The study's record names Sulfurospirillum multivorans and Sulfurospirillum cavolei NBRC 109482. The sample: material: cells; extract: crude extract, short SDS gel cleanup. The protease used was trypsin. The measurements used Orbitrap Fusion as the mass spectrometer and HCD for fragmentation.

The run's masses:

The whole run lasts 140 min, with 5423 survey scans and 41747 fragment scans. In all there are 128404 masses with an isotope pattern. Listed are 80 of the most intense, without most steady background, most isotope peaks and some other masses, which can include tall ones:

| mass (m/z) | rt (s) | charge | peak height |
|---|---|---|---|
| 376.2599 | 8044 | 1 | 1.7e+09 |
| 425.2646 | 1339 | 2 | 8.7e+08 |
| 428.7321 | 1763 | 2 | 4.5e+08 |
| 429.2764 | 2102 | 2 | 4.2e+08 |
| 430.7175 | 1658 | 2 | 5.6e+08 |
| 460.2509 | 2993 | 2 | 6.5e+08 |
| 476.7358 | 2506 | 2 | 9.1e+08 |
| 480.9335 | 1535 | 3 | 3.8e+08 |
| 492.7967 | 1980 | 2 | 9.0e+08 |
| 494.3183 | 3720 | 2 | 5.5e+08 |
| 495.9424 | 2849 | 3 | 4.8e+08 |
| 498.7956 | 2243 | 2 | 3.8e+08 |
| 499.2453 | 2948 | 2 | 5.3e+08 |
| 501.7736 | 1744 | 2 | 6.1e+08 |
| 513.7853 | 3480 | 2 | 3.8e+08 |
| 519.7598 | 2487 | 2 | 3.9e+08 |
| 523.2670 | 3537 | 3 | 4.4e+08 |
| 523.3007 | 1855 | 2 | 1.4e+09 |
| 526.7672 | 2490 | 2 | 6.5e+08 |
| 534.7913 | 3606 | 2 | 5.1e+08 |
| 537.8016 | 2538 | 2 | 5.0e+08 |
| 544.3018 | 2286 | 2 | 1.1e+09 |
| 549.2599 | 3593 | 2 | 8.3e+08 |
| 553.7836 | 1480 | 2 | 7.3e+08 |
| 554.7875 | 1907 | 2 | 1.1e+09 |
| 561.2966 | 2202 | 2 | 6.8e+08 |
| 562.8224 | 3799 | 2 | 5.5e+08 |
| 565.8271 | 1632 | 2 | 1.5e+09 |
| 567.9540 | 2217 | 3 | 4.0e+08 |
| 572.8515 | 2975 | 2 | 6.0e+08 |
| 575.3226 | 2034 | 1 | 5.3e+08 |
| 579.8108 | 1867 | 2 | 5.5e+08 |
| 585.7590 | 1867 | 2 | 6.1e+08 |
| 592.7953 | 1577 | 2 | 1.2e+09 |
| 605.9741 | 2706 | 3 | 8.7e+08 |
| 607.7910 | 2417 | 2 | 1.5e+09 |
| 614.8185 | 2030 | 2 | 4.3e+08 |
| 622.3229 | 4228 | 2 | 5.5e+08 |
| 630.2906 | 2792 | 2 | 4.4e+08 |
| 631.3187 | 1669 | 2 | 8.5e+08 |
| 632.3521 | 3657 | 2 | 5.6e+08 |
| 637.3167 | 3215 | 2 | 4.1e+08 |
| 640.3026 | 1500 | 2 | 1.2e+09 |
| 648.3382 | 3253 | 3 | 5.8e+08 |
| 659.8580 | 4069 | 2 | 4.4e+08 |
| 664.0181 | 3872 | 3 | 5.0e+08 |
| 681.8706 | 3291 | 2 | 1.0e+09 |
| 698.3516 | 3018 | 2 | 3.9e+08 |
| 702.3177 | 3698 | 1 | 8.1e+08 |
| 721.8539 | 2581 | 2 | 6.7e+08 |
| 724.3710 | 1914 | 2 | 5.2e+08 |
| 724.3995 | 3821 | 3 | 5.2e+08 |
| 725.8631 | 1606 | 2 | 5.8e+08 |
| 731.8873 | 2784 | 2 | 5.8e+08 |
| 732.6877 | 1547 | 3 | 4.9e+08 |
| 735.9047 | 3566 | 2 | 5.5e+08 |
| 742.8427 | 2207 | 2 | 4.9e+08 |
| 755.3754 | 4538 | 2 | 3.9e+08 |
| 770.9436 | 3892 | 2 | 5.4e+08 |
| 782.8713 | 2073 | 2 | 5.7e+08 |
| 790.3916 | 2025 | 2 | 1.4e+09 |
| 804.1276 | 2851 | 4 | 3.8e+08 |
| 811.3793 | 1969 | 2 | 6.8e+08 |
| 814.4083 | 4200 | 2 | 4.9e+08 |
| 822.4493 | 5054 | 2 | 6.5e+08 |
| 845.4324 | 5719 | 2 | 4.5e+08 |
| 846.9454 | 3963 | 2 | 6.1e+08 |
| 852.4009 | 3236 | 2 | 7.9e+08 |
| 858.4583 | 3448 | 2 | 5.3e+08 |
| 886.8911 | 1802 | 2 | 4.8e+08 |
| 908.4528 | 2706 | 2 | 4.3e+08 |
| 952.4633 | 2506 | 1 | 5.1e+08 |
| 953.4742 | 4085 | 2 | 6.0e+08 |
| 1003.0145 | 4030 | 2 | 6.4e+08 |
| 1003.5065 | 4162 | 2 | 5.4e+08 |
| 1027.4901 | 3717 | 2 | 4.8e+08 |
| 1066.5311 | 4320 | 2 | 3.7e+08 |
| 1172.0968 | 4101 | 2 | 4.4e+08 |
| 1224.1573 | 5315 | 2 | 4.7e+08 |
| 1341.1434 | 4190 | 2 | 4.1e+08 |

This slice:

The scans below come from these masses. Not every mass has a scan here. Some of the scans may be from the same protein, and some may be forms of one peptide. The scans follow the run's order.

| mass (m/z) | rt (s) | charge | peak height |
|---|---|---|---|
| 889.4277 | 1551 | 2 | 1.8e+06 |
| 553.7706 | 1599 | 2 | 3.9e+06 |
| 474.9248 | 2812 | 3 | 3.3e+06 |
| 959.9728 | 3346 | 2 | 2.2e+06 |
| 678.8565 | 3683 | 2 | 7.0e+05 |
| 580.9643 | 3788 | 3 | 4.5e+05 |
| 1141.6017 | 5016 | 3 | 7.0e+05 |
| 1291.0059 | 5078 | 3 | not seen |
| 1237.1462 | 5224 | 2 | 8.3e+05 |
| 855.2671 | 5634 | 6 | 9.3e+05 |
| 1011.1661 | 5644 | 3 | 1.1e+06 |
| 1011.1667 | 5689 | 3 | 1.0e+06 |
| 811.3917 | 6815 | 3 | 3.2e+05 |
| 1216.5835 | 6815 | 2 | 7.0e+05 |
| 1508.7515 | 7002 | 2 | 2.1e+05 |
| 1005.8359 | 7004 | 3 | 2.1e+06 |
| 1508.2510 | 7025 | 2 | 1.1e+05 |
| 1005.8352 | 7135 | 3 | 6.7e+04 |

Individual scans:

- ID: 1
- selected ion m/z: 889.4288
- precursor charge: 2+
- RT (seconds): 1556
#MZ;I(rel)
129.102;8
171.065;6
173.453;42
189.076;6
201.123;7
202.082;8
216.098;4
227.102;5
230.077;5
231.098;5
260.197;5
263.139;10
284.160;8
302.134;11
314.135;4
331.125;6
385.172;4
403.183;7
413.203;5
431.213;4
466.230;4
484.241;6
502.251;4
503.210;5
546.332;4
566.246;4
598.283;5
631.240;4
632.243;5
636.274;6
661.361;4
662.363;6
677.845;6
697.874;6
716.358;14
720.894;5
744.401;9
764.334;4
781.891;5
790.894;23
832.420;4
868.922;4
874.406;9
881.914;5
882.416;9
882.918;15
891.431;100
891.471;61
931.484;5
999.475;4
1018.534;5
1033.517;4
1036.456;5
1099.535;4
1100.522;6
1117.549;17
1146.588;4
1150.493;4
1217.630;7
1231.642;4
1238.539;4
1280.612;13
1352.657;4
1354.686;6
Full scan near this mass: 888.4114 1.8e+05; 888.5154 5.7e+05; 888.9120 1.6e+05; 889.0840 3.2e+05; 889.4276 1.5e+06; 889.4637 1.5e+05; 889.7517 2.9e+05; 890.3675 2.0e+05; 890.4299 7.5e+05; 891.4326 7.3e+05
Proposed peptides: none found

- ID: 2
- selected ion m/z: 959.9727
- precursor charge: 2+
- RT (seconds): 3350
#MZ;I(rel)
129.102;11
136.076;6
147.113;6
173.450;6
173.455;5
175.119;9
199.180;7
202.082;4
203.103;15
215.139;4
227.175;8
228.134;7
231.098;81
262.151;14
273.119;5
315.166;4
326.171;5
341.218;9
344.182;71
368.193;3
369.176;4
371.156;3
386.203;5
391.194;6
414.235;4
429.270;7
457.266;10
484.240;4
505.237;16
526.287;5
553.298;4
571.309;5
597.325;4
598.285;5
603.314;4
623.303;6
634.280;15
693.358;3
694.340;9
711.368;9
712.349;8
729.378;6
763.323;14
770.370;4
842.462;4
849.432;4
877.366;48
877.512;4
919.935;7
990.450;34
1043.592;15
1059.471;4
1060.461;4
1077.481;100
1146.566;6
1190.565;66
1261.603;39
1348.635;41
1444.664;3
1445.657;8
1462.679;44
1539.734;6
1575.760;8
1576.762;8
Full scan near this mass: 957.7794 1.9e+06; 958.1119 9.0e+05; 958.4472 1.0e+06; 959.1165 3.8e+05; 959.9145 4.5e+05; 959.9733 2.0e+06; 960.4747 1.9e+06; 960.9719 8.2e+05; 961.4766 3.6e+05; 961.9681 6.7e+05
Proposed peptides:
1. TELLNSALSLNEENESR (confidence 99%)
Fragment annotation:
175.119	y1+
199.180	int LL-CO
202.082	int NS
203.103	a2+
227.175	int LL
228.134	int LN
231.098	b2+
262.151	y2+
273.119	int NSA
315.166	int LNS
326.171	b3-H2O+
341.218	int LLN
344.182	b3+
386.203	int LNSA
391.194	y3+
429.270	a4+
457.266	b4+
505.237	y4+
553.298	b5-H2O+
571.309	b5+
634.280	y5+
711.368	b7-H2O+
712.349	b7-NH3+
729.378	b7+
763.323	y6+
842.462	b8+
877.366	y7+
990.450	y8+
1059.471	y9-H2O+
1060.461	y9-NH3+
1077.481	y9+
1190.565	y10+
1261.603	y11+
1348.635	y12+
1444.664	y13-H2O+
1445.657	y13-NH3+
1462.679	y13+
1575.760	y14+
1576.762	y14+ iso1

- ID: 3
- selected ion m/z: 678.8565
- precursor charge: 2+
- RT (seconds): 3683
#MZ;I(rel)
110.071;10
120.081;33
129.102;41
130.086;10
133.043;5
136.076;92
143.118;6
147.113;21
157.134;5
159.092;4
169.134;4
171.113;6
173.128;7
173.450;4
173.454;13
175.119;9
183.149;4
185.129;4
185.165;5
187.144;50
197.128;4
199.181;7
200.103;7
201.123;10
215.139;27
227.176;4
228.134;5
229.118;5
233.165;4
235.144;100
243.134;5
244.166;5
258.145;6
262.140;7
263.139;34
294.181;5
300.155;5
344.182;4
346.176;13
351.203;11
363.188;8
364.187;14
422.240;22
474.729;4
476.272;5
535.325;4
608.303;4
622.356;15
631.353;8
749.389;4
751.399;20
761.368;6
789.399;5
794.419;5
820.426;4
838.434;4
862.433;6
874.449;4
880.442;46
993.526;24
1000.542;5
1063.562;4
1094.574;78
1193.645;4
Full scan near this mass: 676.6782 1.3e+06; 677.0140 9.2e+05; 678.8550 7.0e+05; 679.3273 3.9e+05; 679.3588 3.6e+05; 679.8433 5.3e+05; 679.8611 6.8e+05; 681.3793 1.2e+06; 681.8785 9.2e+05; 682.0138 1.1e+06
Proposed peptides:
1. YVTLEESIAGFK (confidence 99%)
Fragment annotation:
120.081	imm. F
129.102	y1-H2O+
130.086	y1-NH3+
136.076	imm. Y
147.113	y1+
157.134	int IA-CO
173.128	int VT-CO
185.129	int IA
187.144	int TL-CO
197.128	int TL-H2O
201.123	int VT
215.139	int TL
235.144	a2+
243.134	int LE
263.139	b2+
294.181	y2+
344.182	int TLE
346.176	b3-H2O+
351.203	y3+
364.187	b3+
422.240	y4+
535.325	y5+
622.356	y6+
751.399	y7+
862.433	y8-H2O+
880.442	y8+
993.526	y9+
1094.574	y10+
1193.645	y11+

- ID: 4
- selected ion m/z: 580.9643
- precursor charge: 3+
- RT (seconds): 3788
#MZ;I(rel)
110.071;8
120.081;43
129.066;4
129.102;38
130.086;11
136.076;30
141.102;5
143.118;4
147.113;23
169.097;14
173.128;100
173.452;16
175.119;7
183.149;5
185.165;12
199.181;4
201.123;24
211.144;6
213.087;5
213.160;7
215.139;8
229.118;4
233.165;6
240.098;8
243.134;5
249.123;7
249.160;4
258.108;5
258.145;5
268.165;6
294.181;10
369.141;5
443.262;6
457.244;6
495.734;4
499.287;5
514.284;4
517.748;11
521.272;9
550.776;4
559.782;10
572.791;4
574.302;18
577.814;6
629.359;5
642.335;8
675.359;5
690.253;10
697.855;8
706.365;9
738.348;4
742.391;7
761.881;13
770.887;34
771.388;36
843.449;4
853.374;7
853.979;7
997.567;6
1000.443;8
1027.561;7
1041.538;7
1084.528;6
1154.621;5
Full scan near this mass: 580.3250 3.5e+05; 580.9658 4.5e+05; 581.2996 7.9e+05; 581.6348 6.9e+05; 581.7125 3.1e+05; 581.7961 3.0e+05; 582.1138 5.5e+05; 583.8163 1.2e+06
Proposed peptides:
1. SIEQELGERLEYFK (confidence 99%)
Fragment annotation:
120.081	imm. F
129.102	y1-H2O+
130.086	y1-NH3+
136.076	imm. Y
147.113	y1+
173.128	a2+
201.123	b2+
215.139	int IE-CO
240.098	int EQ-H2O
243.134	int IE
258.108	int EQ
294.181	y2+
457.244	y3+
521.272	y8++
577.814	y9++
642.335	y10++
697.855	y11-NH3++
706.365	y11++
761.881	y12-H2O++
770.887	y12++
771.388	y12++ iso1
1041.538	y8+
1154.621	y9+

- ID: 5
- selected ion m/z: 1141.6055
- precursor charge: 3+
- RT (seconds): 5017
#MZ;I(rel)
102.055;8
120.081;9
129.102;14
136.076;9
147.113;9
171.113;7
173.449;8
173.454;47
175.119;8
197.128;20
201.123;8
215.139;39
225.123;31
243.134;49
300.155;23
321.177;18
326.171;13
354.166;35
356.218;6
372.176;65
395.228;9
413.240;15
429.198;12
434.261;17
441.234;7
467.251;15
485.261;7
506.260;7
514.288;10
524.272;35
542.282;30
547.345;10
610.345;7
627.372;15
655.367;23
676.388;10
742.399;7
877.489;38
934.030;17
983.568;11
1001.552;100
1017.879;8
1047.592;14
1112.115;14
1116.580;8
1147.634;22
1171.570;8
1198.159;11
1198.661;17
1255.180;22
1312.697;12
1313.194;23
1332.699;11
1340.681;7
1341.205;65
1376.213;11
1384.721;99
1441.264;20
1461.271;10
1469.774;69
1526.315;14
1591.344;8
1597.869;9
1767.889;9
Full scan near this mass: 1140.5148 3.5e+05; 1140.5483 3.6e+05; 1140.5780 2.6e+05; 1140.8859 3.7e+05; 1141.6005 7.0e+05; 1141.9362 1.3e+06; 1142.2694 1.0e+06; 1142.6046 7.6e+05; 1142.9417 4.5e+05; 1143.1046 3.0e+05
Proposed peptides:
1. ELELGLSGDNTAEQVIRPTGLLDPEVEILSSK (confidence 99%)
Fragment annotation:
102.055	a1+
129.102	y1-H2O+
147.113	y1+
171.113	int LG
201.123	int LS
215.139	a2+
225.123	b2-H2O+
243.134	b2+
300.155	int ELG
321.177	y3+
326.171	int LDP
354.166	b3-H2O+
356.218	int LEL
372.176	b3+
413.240	int LELG
434.261	y4+
467.251	b4-H2O+
485.261	b4+
514.288	a5+
524.272	b5-H2O+
542.282	b5+
547.345	y5+
627.372	a6+
655.367	b6+
676.388	y6+
742.399	b7+
877.489	y16++
934.030	y17++
983.568	y18++
1001.552	y9+
1017.879	y29+++
1047.592	y19++
1112.115	y20++
1116.580	y10+
1147.634	y21++
1198.159	y22++
1198.661	y22++ iso1
1255.180	y23++
1312.697	y24++
1313.194	y24++ iso1
1332.699	y25-NH3++
1341.205	y25++
1376.213	y26-NH3++
1384.721	y26++
1441.264	y27++
1461.271	y28-NH3++
1469.774	y28++
1526.315	y29++
1597.869	y15+

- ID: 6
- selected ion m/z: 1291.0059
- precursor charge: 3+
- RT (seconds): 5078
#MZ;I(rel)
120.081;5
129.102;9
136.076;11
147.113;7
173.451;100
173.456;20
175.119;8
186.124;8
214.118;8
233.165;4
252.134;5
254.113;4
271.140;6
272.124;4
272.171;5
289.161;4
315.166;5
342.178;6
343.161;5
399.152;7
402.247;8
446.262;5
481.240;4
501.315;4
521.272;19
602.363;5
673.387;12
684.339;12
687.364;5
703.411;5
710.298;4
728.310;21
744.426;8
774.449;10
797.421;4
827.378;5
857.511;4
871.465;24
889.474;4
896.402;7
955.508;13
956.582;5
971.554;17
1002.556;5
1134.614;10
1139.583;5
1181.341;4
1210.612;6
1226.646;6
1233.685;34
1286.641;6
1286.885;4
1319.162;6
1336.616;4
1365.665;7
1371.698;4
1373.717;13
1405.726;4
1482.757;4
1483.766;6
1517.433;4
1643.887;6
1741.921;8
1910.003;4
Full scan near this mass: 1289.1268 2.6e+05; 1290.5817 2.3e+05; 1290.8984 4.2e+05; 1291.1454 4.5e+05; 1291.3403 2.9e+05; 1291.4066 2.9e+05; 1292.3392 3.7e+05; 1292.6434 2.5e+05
Proposed peptides: no confident match

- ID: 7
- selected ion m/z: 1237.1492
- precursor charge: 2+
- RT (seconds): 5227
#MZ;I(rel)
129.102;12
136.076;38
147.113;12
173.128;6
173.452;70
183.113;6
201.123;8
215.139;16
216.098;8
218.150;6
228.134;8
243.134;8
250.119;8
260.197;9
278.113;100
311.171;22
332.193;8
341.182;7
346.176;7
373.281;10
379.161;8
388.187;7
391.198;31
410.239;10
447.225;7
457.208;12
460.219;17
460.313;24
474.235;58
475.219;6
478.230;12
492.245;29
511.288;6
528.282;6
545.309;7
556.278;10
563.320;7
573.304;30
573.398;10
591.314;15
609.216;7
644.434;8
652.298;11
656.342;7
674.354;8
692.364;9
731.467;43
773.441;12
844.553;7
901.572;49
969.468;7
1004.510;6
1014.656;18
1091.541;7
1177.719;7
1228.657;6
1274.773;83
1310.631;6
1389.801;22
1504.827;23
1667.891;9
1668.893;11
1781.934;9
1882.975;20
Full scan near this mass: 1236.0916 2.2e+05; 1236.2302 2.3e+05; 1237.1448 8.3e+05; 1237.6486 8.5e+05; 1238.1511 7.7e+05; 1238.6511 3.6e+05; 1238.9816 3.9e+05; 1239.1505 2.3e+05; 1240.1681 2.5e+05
Proposed peptides:
1. YNITVTNYDDPYLGISALSLIK (confidence 99%)
Fragment annotation:
129.102	y1-H2O+
136.076	imm. Y
147.113	y1+
173.128	int TV-CO
183.113	int TV-H2O
201.123	int TV
215.139	int IT
216.098	int TN
228.134	int NI
250.119	a2+
260.197	y2+
278.113	b2+
373.281	y3+
379.161	int TNY
391.198	b3+
460.313	y4+
474.235	b4-H2O+
475.219	b4-NH3+
478.230	int VTNY
492.245	b4+
563.320	a5+
573.304	b5-H2O+
573.398	y5+
591.314	b5+
644.434	y6+
674.354	b6-H2O+
692.364	b6+
731.467	y7+
844.553	y8+
901.572	y9+
969.468	b8+
1014.656	y10+
1177.719	y11+
1274.773	y12+
1389.801	y13+
1504.827	y14+
1667.891	y15+
1668.893	y15+ iso1
1781.934	y16+
1882.975	y17+

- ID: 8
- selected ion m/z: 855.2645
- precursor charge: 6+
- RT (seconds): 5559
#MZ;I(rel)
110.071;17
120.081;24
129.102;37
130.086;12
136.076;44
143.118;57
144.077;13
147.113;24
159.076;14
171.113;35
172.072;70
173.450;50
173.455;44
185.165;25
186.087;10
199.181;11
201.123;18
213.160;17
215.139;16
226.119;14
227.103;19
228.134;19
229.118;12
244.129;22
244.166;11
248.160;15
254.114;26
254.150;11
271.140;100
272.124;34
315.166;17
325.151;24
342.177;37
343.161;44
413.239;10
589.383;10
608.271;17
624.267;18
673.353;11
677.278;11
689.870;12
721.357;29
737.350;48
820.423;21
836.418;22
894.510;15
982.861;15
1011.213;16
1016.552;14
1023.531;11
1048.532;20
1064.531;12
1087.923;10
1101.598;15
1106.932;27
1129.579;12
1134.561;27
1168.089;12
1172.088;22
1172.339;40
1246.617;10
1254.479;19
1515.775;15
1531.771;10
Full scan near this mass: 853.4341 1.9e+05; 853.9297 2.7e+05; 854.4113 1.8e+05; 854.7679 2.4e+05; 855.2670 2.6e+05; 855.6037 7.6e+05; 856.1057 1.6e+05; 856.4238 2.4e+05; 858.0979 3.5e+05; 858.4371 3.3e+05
Proposed peptides: none found

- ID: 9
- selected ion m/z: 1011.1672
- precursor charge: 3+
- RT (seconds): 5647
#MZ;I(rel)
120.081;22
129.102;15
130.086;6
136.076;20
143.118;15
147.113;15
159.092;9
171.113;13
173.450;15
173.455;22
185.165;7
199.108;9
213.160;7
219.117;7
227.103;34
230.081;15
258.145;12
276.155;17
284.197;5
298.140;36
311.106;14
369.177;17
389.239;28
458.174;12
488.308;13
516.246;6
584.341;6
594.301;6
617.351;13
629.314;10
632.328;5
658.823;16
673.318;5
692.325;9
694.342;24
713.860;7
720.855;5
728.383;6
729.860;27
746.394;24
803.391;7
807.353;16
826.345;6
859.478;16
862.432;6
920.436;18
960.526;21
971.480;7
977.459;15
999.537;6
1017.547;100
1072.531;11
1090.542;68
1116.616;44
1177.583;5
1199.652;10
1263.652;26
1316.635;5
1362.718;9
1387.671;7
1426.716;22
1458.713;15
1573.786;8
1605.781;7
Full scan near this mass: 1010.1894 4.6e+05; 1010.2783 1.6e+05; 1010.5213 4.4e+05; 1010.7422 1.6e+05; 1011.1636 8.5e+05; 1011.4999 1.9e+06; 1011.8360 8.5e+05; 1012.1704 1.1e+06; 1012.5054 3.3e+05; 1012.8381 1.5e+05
Proposed peptides:
1. GILDGKYDDLPEAAFYM[Oxidation]VGTIEEVIEK (confidence 99%)
Fragment annotation:
120.081	imm. F
129.102	y1-H2O+
130.086	y1-NH3+
136.076	imm. Y
143.118	a2+
147.113	y1+
171.113	b2+
185.165	int VI-CO
199.108	int PE-CO
213.160	int VI
227.103	int PE
258.145	y2-H2O+
276.155	y2+
284.197	b3+
298.140	int PEA
311.106	int YM[Oxidation]
369.177	int PEAA
389.239	y3+
458.174	int FYM[Oxidation]
488.308	y4+
516.246	int PEAAF
584.341	b6+
594.301	b11++
617.351	y5+
632.328	y11++
658.823	b12++
694.342	b13++
713.860	y12++
720.855	b14-H2O++
728.383	y6-H2O+
729.860	b14++
746.394	y6+
803.391	b15++
859.478	y7+
862.432	b8+
960.526	y8+
971.480	y17++
977.459	b9+
999.537	y9-H2O+
1017.547	y9+
1072.531	b10-H2O+
1090.542	b10+
1116.616	y10+
1199.652	y11-CH4SO+
1263.652	y11+
1316.635	b12+
1362.718	y12-CH4SO+
1387.671	b13+
1426.716	y12+
1458.713	b14+
1573.786	y13+
1605.781	b15+

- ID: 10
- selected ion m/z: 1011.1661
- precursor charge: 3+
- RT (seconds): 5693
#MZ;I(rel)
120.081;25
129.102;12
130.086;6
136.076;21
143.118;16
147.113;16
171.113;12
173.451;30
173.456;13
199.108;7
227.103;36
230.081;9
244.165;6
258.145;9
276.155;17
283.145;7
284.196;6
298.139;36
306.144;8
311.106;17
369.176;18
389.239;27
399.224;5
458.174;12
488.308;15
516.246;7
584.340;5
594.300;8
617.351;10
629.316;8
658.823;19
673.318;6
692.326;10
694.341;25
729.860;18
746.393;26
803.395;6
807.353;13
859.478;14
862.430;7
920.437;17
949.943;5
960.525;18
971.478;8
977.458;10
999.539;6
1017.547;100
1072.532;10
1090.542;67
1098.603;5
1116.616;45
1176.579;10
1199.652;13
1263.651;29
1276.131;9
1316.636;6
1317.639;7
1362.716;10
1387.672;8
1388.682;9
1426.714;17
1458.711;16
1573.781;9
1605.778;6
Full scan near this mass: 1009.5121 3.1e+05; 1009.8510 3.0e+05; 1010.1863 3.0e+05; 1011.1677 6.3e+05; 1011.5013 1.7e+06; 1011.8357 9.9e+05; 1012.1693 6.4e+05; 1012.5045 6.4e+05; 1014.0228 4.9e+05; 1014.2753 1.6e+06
Same precursor as scan 9. The peaks in common include that scan's y7+, y8+, y9+, y10+, y11+, y12+, y13+ and y17++.
Proposed peptides:
1. GILDGKYDDLPEAAFYM[Oxidation]VGTIEEVIEK (confidence 99%)
Fragment annotation:
120.081	imm. F
129.102	y1-H2O+
130.086	y1-NH3+
136.076	imm. Y
143.118	a2+
147.113	y1+
171.113	b2+
199.108	int PE-CO
227.103	int PE
258.145	y2-H2O+
276.155	y2+
284.196	b3+
298.139	int PEA
311.106	int YM[Oxidation]
369.176	int PEAA
389.239	y3+
399.224	b4+
458.174	int FYM[Oxidation]
488.308	y4+
516.246	int PEAAF
584.340	b6+
594.300	b11++
617.351	y5+
658.823	b12++
694.341	b13++
729.860	b14++
746.393	y6+
803.395	b15++
859.478	y7+
862.430	b8+
960.525	y8+
971.478	y17++
977.458	b9+
999.539	y9-H2O+
1017.547	y9+
1072.532	b10-H2O+
1090.542	b10+
1098.603	y10-H2O+
1116.616	y10+
1199.652	y11-CH4SO+
1263.651	y11+
1316.636	b12+
1317.639	b12+ iso1
1362.716	y12-CH4SO+
1387.672	b13+
1388.682	b13+ iso1
1426.714	y12+
1458.711	b14+
1573.781	y13+
1605.778	b15+

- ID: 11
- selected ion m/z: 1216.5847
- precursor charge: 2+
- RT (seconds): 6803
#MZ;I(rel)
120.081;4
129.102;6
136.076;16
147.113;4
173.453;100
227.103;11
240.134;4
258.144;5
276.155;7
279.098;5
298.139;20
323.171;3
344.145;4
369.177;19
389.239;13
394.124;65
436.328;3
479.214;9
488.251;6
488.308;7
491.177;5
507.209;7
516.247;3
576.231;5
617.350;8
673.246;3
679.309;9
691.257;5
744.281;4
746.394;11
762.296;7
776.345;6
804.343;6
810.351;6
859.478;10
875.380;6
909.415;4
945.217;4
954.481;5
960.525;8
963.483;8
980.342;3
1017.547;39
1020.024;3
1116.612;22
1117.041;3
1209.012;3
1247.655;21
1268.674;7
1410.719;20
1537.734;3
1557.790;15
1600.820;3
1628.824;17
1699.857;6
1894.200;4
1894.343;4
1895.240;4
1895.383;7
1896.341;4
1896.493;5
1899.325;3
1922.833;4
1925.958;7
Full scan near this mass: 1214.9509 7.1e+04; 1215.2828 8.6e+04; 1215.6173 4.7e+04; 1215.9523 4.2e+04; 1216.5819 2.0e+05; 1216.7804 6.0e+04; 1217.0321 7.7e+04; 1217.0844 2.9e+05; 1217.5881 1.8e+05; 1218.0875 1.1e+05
Compared with scan 10, this peptide measures about 599.32 Da lighter. Recurring here: that scan's y3+, y4+, y5+, y6+, y7+, y8+, y9+ and y10+.
Proposed peptides:
1. YDDLPEAAFYMVGTIEEVIEK (confidence 99%)
Fragment annotation:
120.081	imm. F
129.102	y1-H2O+
136.076	imm. Y
147.113	y1+
227.103	int PE
258.144	y2-H2O+
276.155	y2+
279.098	b2+
298.139	int PEA
344.145	int DDL
369.177	int PEAA
389.239	y3+
394.124	b3+
479.214	a4+
488.308	y4+
507.209	b4+
516.247	int PEAAF
617.350	y5+
679.309	int PEAAFY
746.394	y6+
776.345	a7+
804.343	b7+
859.478	y7+
875.380	b8+
954.481	y17-H2O++
960.525	y8+
963.483	y17++
1017.547	y9+
1020.024	y18++
1116.612	y10+
1247.655	y11+
1410.719	y12+
1557.790	y13+
1628.824	y14+
1699.857	y15+
1925.958	y17+

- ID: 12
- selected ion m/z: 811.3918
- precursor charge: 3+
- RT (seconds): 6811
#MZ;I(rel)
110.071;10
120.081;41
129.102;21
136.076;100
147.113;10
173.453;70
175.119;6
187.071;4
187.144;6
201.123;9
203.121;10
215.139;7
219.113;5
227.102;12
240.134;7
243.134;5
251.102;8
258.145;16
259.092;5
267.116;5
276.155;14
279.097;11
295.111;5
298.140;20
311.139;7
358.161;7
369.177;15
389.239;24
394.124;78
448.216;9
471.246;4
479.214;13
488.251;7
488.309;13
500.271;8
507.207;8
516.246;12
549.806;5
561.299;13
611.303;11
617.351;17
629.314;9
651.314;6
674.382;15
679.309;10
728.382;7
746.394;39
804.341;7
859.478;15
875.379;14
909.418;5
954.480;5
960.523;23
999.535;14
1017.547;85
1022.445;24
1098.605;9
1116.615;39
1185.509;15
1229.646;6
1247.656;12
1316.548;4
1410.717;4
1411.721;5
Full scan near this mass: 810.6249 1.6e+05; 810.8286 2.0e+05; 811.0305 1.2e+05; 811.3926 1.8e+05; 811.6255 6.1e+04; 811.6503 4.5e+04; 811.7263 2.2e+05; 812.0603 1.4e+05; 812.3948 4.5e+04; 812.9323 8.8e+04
The same neutral mass as scan 11, in a different charge state and at about the same time. Shared peaks include scan 11's y5+, y6+, y7+, y8+, y9+, y10+, y11+ and y12+.
Proposed peptides:
1. YDDLPEAAFYMVGTIEEVIEK (confidence 99%)
Fragment annotation:
120.081	imm. F
129.102	y1-H2O+
136.076	imm. Y
147.113	y1+
187.144	int TI-CO
215.139	int TI
219.113	int AF
227.102	int PE
243.134	int IE
251.102	a2+
258.145	y2-H2O+
259.092	int EE
267.116	int YM-CO
276.155	y2+
279.097	b2+
295.111	int YM
298.140	int PEA
311.139	int FY
358.161	int EEV
369.177	int PEAA
389.239	y3+
394.124	b3+
471.246	int IEEV
479.214	a4+
488.309	y4+
500.271	y9-H2O++
507.207	b4+
516.246	int PEAAF
549.806	y10-H2O++
617.351	y5+
679.309	int PEAAFY
728.382	y6-H2O+
746.394	y6+
804.341	b7+
859.478	y7+
875.379	b8+
954.480	y17-H2O++
960.523	y8+
999.535	y9-H2O+
1017.547	y9+
1022.445	b9+
1098.605	y10-H2O+
1116.615	y10+
1185.509	b10+
1229.646	y11-H2O+
1247.656	y11+
1316.548	b11+
1410.717	y12+
1411.721	y12+ iso1

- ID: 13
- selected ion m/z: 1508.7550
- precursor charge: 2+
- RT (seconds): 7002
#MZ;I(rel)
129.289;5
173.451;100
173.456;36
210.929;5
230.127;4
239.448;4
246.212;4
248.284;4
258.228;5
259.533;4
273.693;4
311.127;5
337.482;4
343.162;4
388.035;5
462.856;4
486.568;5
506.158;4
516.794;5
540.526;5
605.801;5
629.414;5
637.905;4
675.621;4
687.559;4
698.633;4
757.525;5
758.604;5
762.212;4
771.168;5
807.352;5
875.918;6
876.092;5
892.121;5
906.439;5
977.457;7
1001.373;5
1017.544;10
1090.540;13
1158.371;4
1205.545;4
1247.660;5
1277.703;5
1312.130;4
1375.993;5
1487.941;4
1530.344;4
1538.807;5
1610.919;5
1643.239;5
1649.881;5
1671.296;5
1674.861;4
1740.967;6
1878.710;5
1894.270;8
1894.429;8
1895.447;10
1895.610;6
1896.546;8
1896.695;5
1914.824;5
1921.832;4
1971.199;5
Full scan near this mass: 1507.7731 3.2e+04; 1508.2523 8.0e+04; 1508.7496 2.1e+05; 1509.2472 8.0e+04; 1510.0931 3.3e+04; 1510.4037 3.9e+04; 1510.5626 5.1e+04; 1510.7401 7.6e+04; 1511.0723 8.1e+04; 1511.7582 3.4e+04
Proposed peptides:
1. GILDGKYDDLPEAAFYMVGTIEEVIEK at M+1 (confidence 60%)
Fragment annotation:
875.918	b16-H2O++
906.439	y16-NH3++
977.457	b9+
1017.544	y9+
1090.540	b10+
1247.660	y11+

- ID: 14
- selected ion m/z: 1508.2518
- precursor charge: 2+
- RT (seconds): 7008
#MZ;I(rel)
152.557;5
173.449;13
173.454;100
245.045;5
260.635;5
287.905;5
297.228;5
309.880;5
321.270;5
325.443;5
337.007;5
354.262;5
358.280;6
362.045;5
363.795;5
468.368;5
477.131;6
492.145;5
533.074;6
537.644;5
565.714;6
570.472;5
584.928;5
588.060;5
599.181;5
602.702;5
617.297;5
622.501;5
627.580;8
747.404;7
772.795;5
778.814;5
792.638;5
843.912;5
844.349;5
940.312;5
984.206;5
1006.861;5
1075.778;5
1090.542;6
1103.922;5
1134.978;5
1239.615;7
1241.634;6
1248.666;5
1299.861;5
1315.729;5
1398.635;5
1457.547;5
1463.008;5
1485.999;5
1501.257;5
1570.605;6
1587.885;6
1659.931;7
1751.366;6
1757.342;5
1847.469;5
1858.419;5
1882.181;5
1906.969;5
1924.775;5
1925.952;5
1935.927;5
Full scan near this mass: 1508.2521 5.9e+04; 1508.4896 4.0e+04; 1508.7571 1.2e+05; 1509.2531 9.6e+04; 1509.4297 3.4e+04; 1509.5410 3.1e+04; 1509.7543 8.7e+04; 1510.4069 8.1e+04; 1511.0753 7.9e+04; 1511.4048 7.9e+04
Proposed peptides:
1. GILDGKYDDLPEAAFYMVGTIEEVIEK (confidence 60%)
Fragment annotation:
747.404	b7+
1090.542	b10+
1925.952	y17+

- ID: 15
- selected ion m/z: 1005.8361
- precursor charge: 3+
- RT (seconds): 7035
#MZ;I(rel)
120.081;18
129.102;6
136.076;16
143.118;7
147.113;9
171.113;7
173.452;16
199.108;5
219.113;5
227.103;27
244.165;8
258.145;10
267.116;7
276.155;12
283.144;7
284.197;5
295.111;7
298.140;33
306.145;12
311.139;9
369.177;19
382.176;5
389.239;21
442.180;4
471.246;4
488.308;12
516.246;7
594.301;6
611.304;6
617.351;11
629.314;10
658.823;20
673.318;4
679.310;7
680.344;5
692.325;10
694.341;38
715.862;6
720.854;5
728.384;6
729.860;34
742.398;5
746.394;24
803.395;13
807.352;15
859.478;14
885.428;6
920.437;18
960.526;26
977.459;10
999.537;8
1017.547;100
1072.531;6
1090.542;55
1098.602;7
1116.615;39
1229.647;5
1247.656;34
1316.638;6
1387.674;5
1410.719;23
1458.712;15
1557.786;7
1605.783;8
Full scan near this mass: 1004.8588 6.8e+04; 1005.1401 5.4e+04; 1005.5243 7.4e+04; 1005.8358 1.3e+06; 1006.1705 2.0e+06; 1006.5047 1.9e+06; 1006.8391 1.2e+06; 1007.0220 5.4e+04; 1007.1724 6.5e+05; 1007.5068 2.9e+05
Compared with scan 10, the neutral mass is about 15.99 Da lighter. The peaks in common include scan 10's y3+, y4+, y5+, y6+, y7+, y8+, y9+ and y10+. Moved by the same mass: scan 10's y11+ to 1247.656, y12+ to 1410.719, y13+ to 1557.786.
Proposed peptides:
1. GILDGKYDDLPEAAFYMVGTIEEVIEK (confidence 99%)
Fragment annotation:
120.081	imm. F
129.102	y1-H2O+
136.076	imm. Y
143.118	a2+
147.113	y1+
171.113	b2+
199.108	int PE-CO
219.113	int AF
227.103	int PE
258.145	y2-H2O+
267.116	int YM-CO
276.155	y2+
283.144	int FY-CO
284.197	b3+
295.111	int YM
298.140	int PEA
311.139	int FY
369.177	int PEAA
382.176	int AFY
389.239	y3+
442.180	int FYM
471.246	int IEEV
488.308	y4+
516.246	int PEAAF
594.301	b11++
617.351	y5+
658.823	b12++
679.310	int PEAAFY
694.341	b13++
720.854	b14-H2O++
728.384	y6-H2O+
729.860	b14++
746.394	y6+
803.395	b15++
859.478	y7+
960.526	y8+
977.459	b9+
999.537	y9-H2O+
1017.547	y9+
1072.531	b10-H2O+
1090.542	b10+
1098.602	y10-H2O+
1116.615	y10+
1229.647	y11-H2O+
1247.656	y11+
1316.638	b12+
1387.674	b13+
1410.719	y12+
1458.712	b14+
1557.786	y13+
1605.783	b15+

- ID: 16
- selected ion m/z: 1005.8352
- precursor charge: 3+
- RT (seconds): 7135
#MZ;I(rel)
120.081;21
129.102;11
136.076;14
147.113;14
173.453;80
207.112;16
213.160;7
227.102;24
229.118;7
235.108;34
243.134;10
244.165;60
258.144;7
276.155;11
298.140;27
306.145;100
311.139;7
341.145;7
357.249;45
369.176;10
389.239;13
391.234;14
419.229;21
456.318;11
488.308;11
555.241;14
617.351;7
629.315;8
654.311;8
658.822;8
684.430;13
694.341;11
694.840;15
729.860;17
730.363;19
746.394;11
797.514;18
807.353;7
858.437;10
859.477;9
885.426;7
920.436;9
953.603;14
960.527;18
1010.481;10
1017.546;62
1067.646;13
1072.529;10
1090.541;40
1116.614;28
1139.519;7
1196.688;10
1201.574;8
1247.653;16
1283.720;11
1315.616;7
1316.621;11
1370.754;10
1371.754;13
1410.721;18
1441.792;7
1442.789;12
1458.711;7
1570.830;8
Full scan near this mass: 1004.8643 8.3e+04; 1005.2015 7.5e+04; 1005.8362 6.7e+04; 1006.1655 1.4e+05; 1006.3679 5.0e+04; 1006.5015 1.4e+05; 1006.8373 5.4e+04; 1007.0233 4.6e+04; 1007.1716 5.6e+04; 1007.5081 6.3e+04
Same precursor as scan 15, but 2 min later. Recurring here: scan 15's y5+, y6+, y7+, y8+, y9+, y10+, y11+ and y12+.
Proposed peptides:
1. GILDGKYDDLPEAAFYMVGTIEEVIEK (confidence 99%)
Fragment annotation:
120.081	imm. F
129.102	y1-H2O+
136.076	imm. Y
147.113	y1+
258.144	y2-H2O+
276.155	y2+
298.140	int PEA
369.176	int PEAA
389.239	y3+
488.308	y4+
617.351	y5+
658.822	b12++
694.341	b13++
694.840	b13++ iso1
729.860	b14++
730.363	b14++ iso1
746.394	y6+
859.477	y7+
960.527	y8+
1017.546	y9+
1072.529	b10-H2O+
1090.541	b10+
1116.614	y10+
1247.653	y11+
1410.721	y12+
1458.711	b14+

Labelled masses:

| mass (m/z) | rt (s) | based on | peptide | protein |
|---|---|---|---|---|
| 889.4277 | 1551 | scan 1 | no label | - |
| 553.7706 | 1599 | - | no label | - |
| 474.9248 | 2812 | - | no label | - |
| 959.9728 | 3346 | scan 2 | TELLNSALSLNEENESR | Response regulator BaeR-like (A0AA86AR03) |
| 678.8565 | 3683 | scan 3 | YVTLEESIAGFK | atpD |
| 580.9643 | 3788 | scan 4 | SIEQELGERLEYFK | uvrB |
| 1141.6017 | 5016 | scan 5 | ELELGLSGDNTAEQVIRPTGLLDPEVEILSSK | uvrB |
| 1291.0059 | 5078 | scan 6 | no label | - |
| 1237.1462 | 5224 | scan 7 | YNITVTNYDDPYLGISALSLIK | Response regulator BaeR-like (A0AA86AR03) |
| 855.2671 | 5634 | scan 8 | no label | - |
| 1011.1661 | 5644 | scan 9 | GILDGKYDDLPEAAFYM[Oxidation]VGTIEEVIEK | atpD |
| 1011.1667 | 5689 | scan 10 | GILDGKYDDLPEAAFYM[Oxidation]VGTIEEVIEK | atpD |
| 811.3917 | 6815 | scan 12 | YDDLPEAAFYMVGTIEEVIEK | atpD |
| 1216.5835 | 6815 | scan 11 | YDDLPEAAFYMVGTIEEVIEK | atpD |
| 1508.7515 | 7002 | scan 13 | GILDGKYDDLPEAAFYMVGTIEEVIEK at M+1 (uncertain) | atpD, if the peptide is right |
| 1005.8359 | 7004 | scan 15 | GILDGKYDDLPEAAFYMVGTIEEVIEK | atpD |
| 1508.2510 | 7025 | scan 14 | GILDGKYDDLPEAAFYMVGTIEEVIEK (uncertain) | atpD, if the peptide is right |
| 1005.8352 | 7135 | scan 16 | GILDGKYDDLPEAAFYMVGTIEEVIEK | atpD |

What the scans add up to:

- Scans 2 and 7: 2 peptides of Response regulator BaeR-like (SMUL_2920, A0AA86AR03). These scans cover residues 19-40 and 169-185 of its 220 residues.
- Scans 3, 9, 10, 11, 12, 15 and 16: 3 peptides of ATP synthase subunit beta (atpD, A0AA86AK08). These scans cover residues 421-459 of its 465 residues. Scans 13 and 14 may belong here too.
- Scans 4 and 5: 2 peptides of UvrABC system protein B (uvrB, A0AA86APN1). These scans cover residues 261-274 and 400-431 of its 658 residues.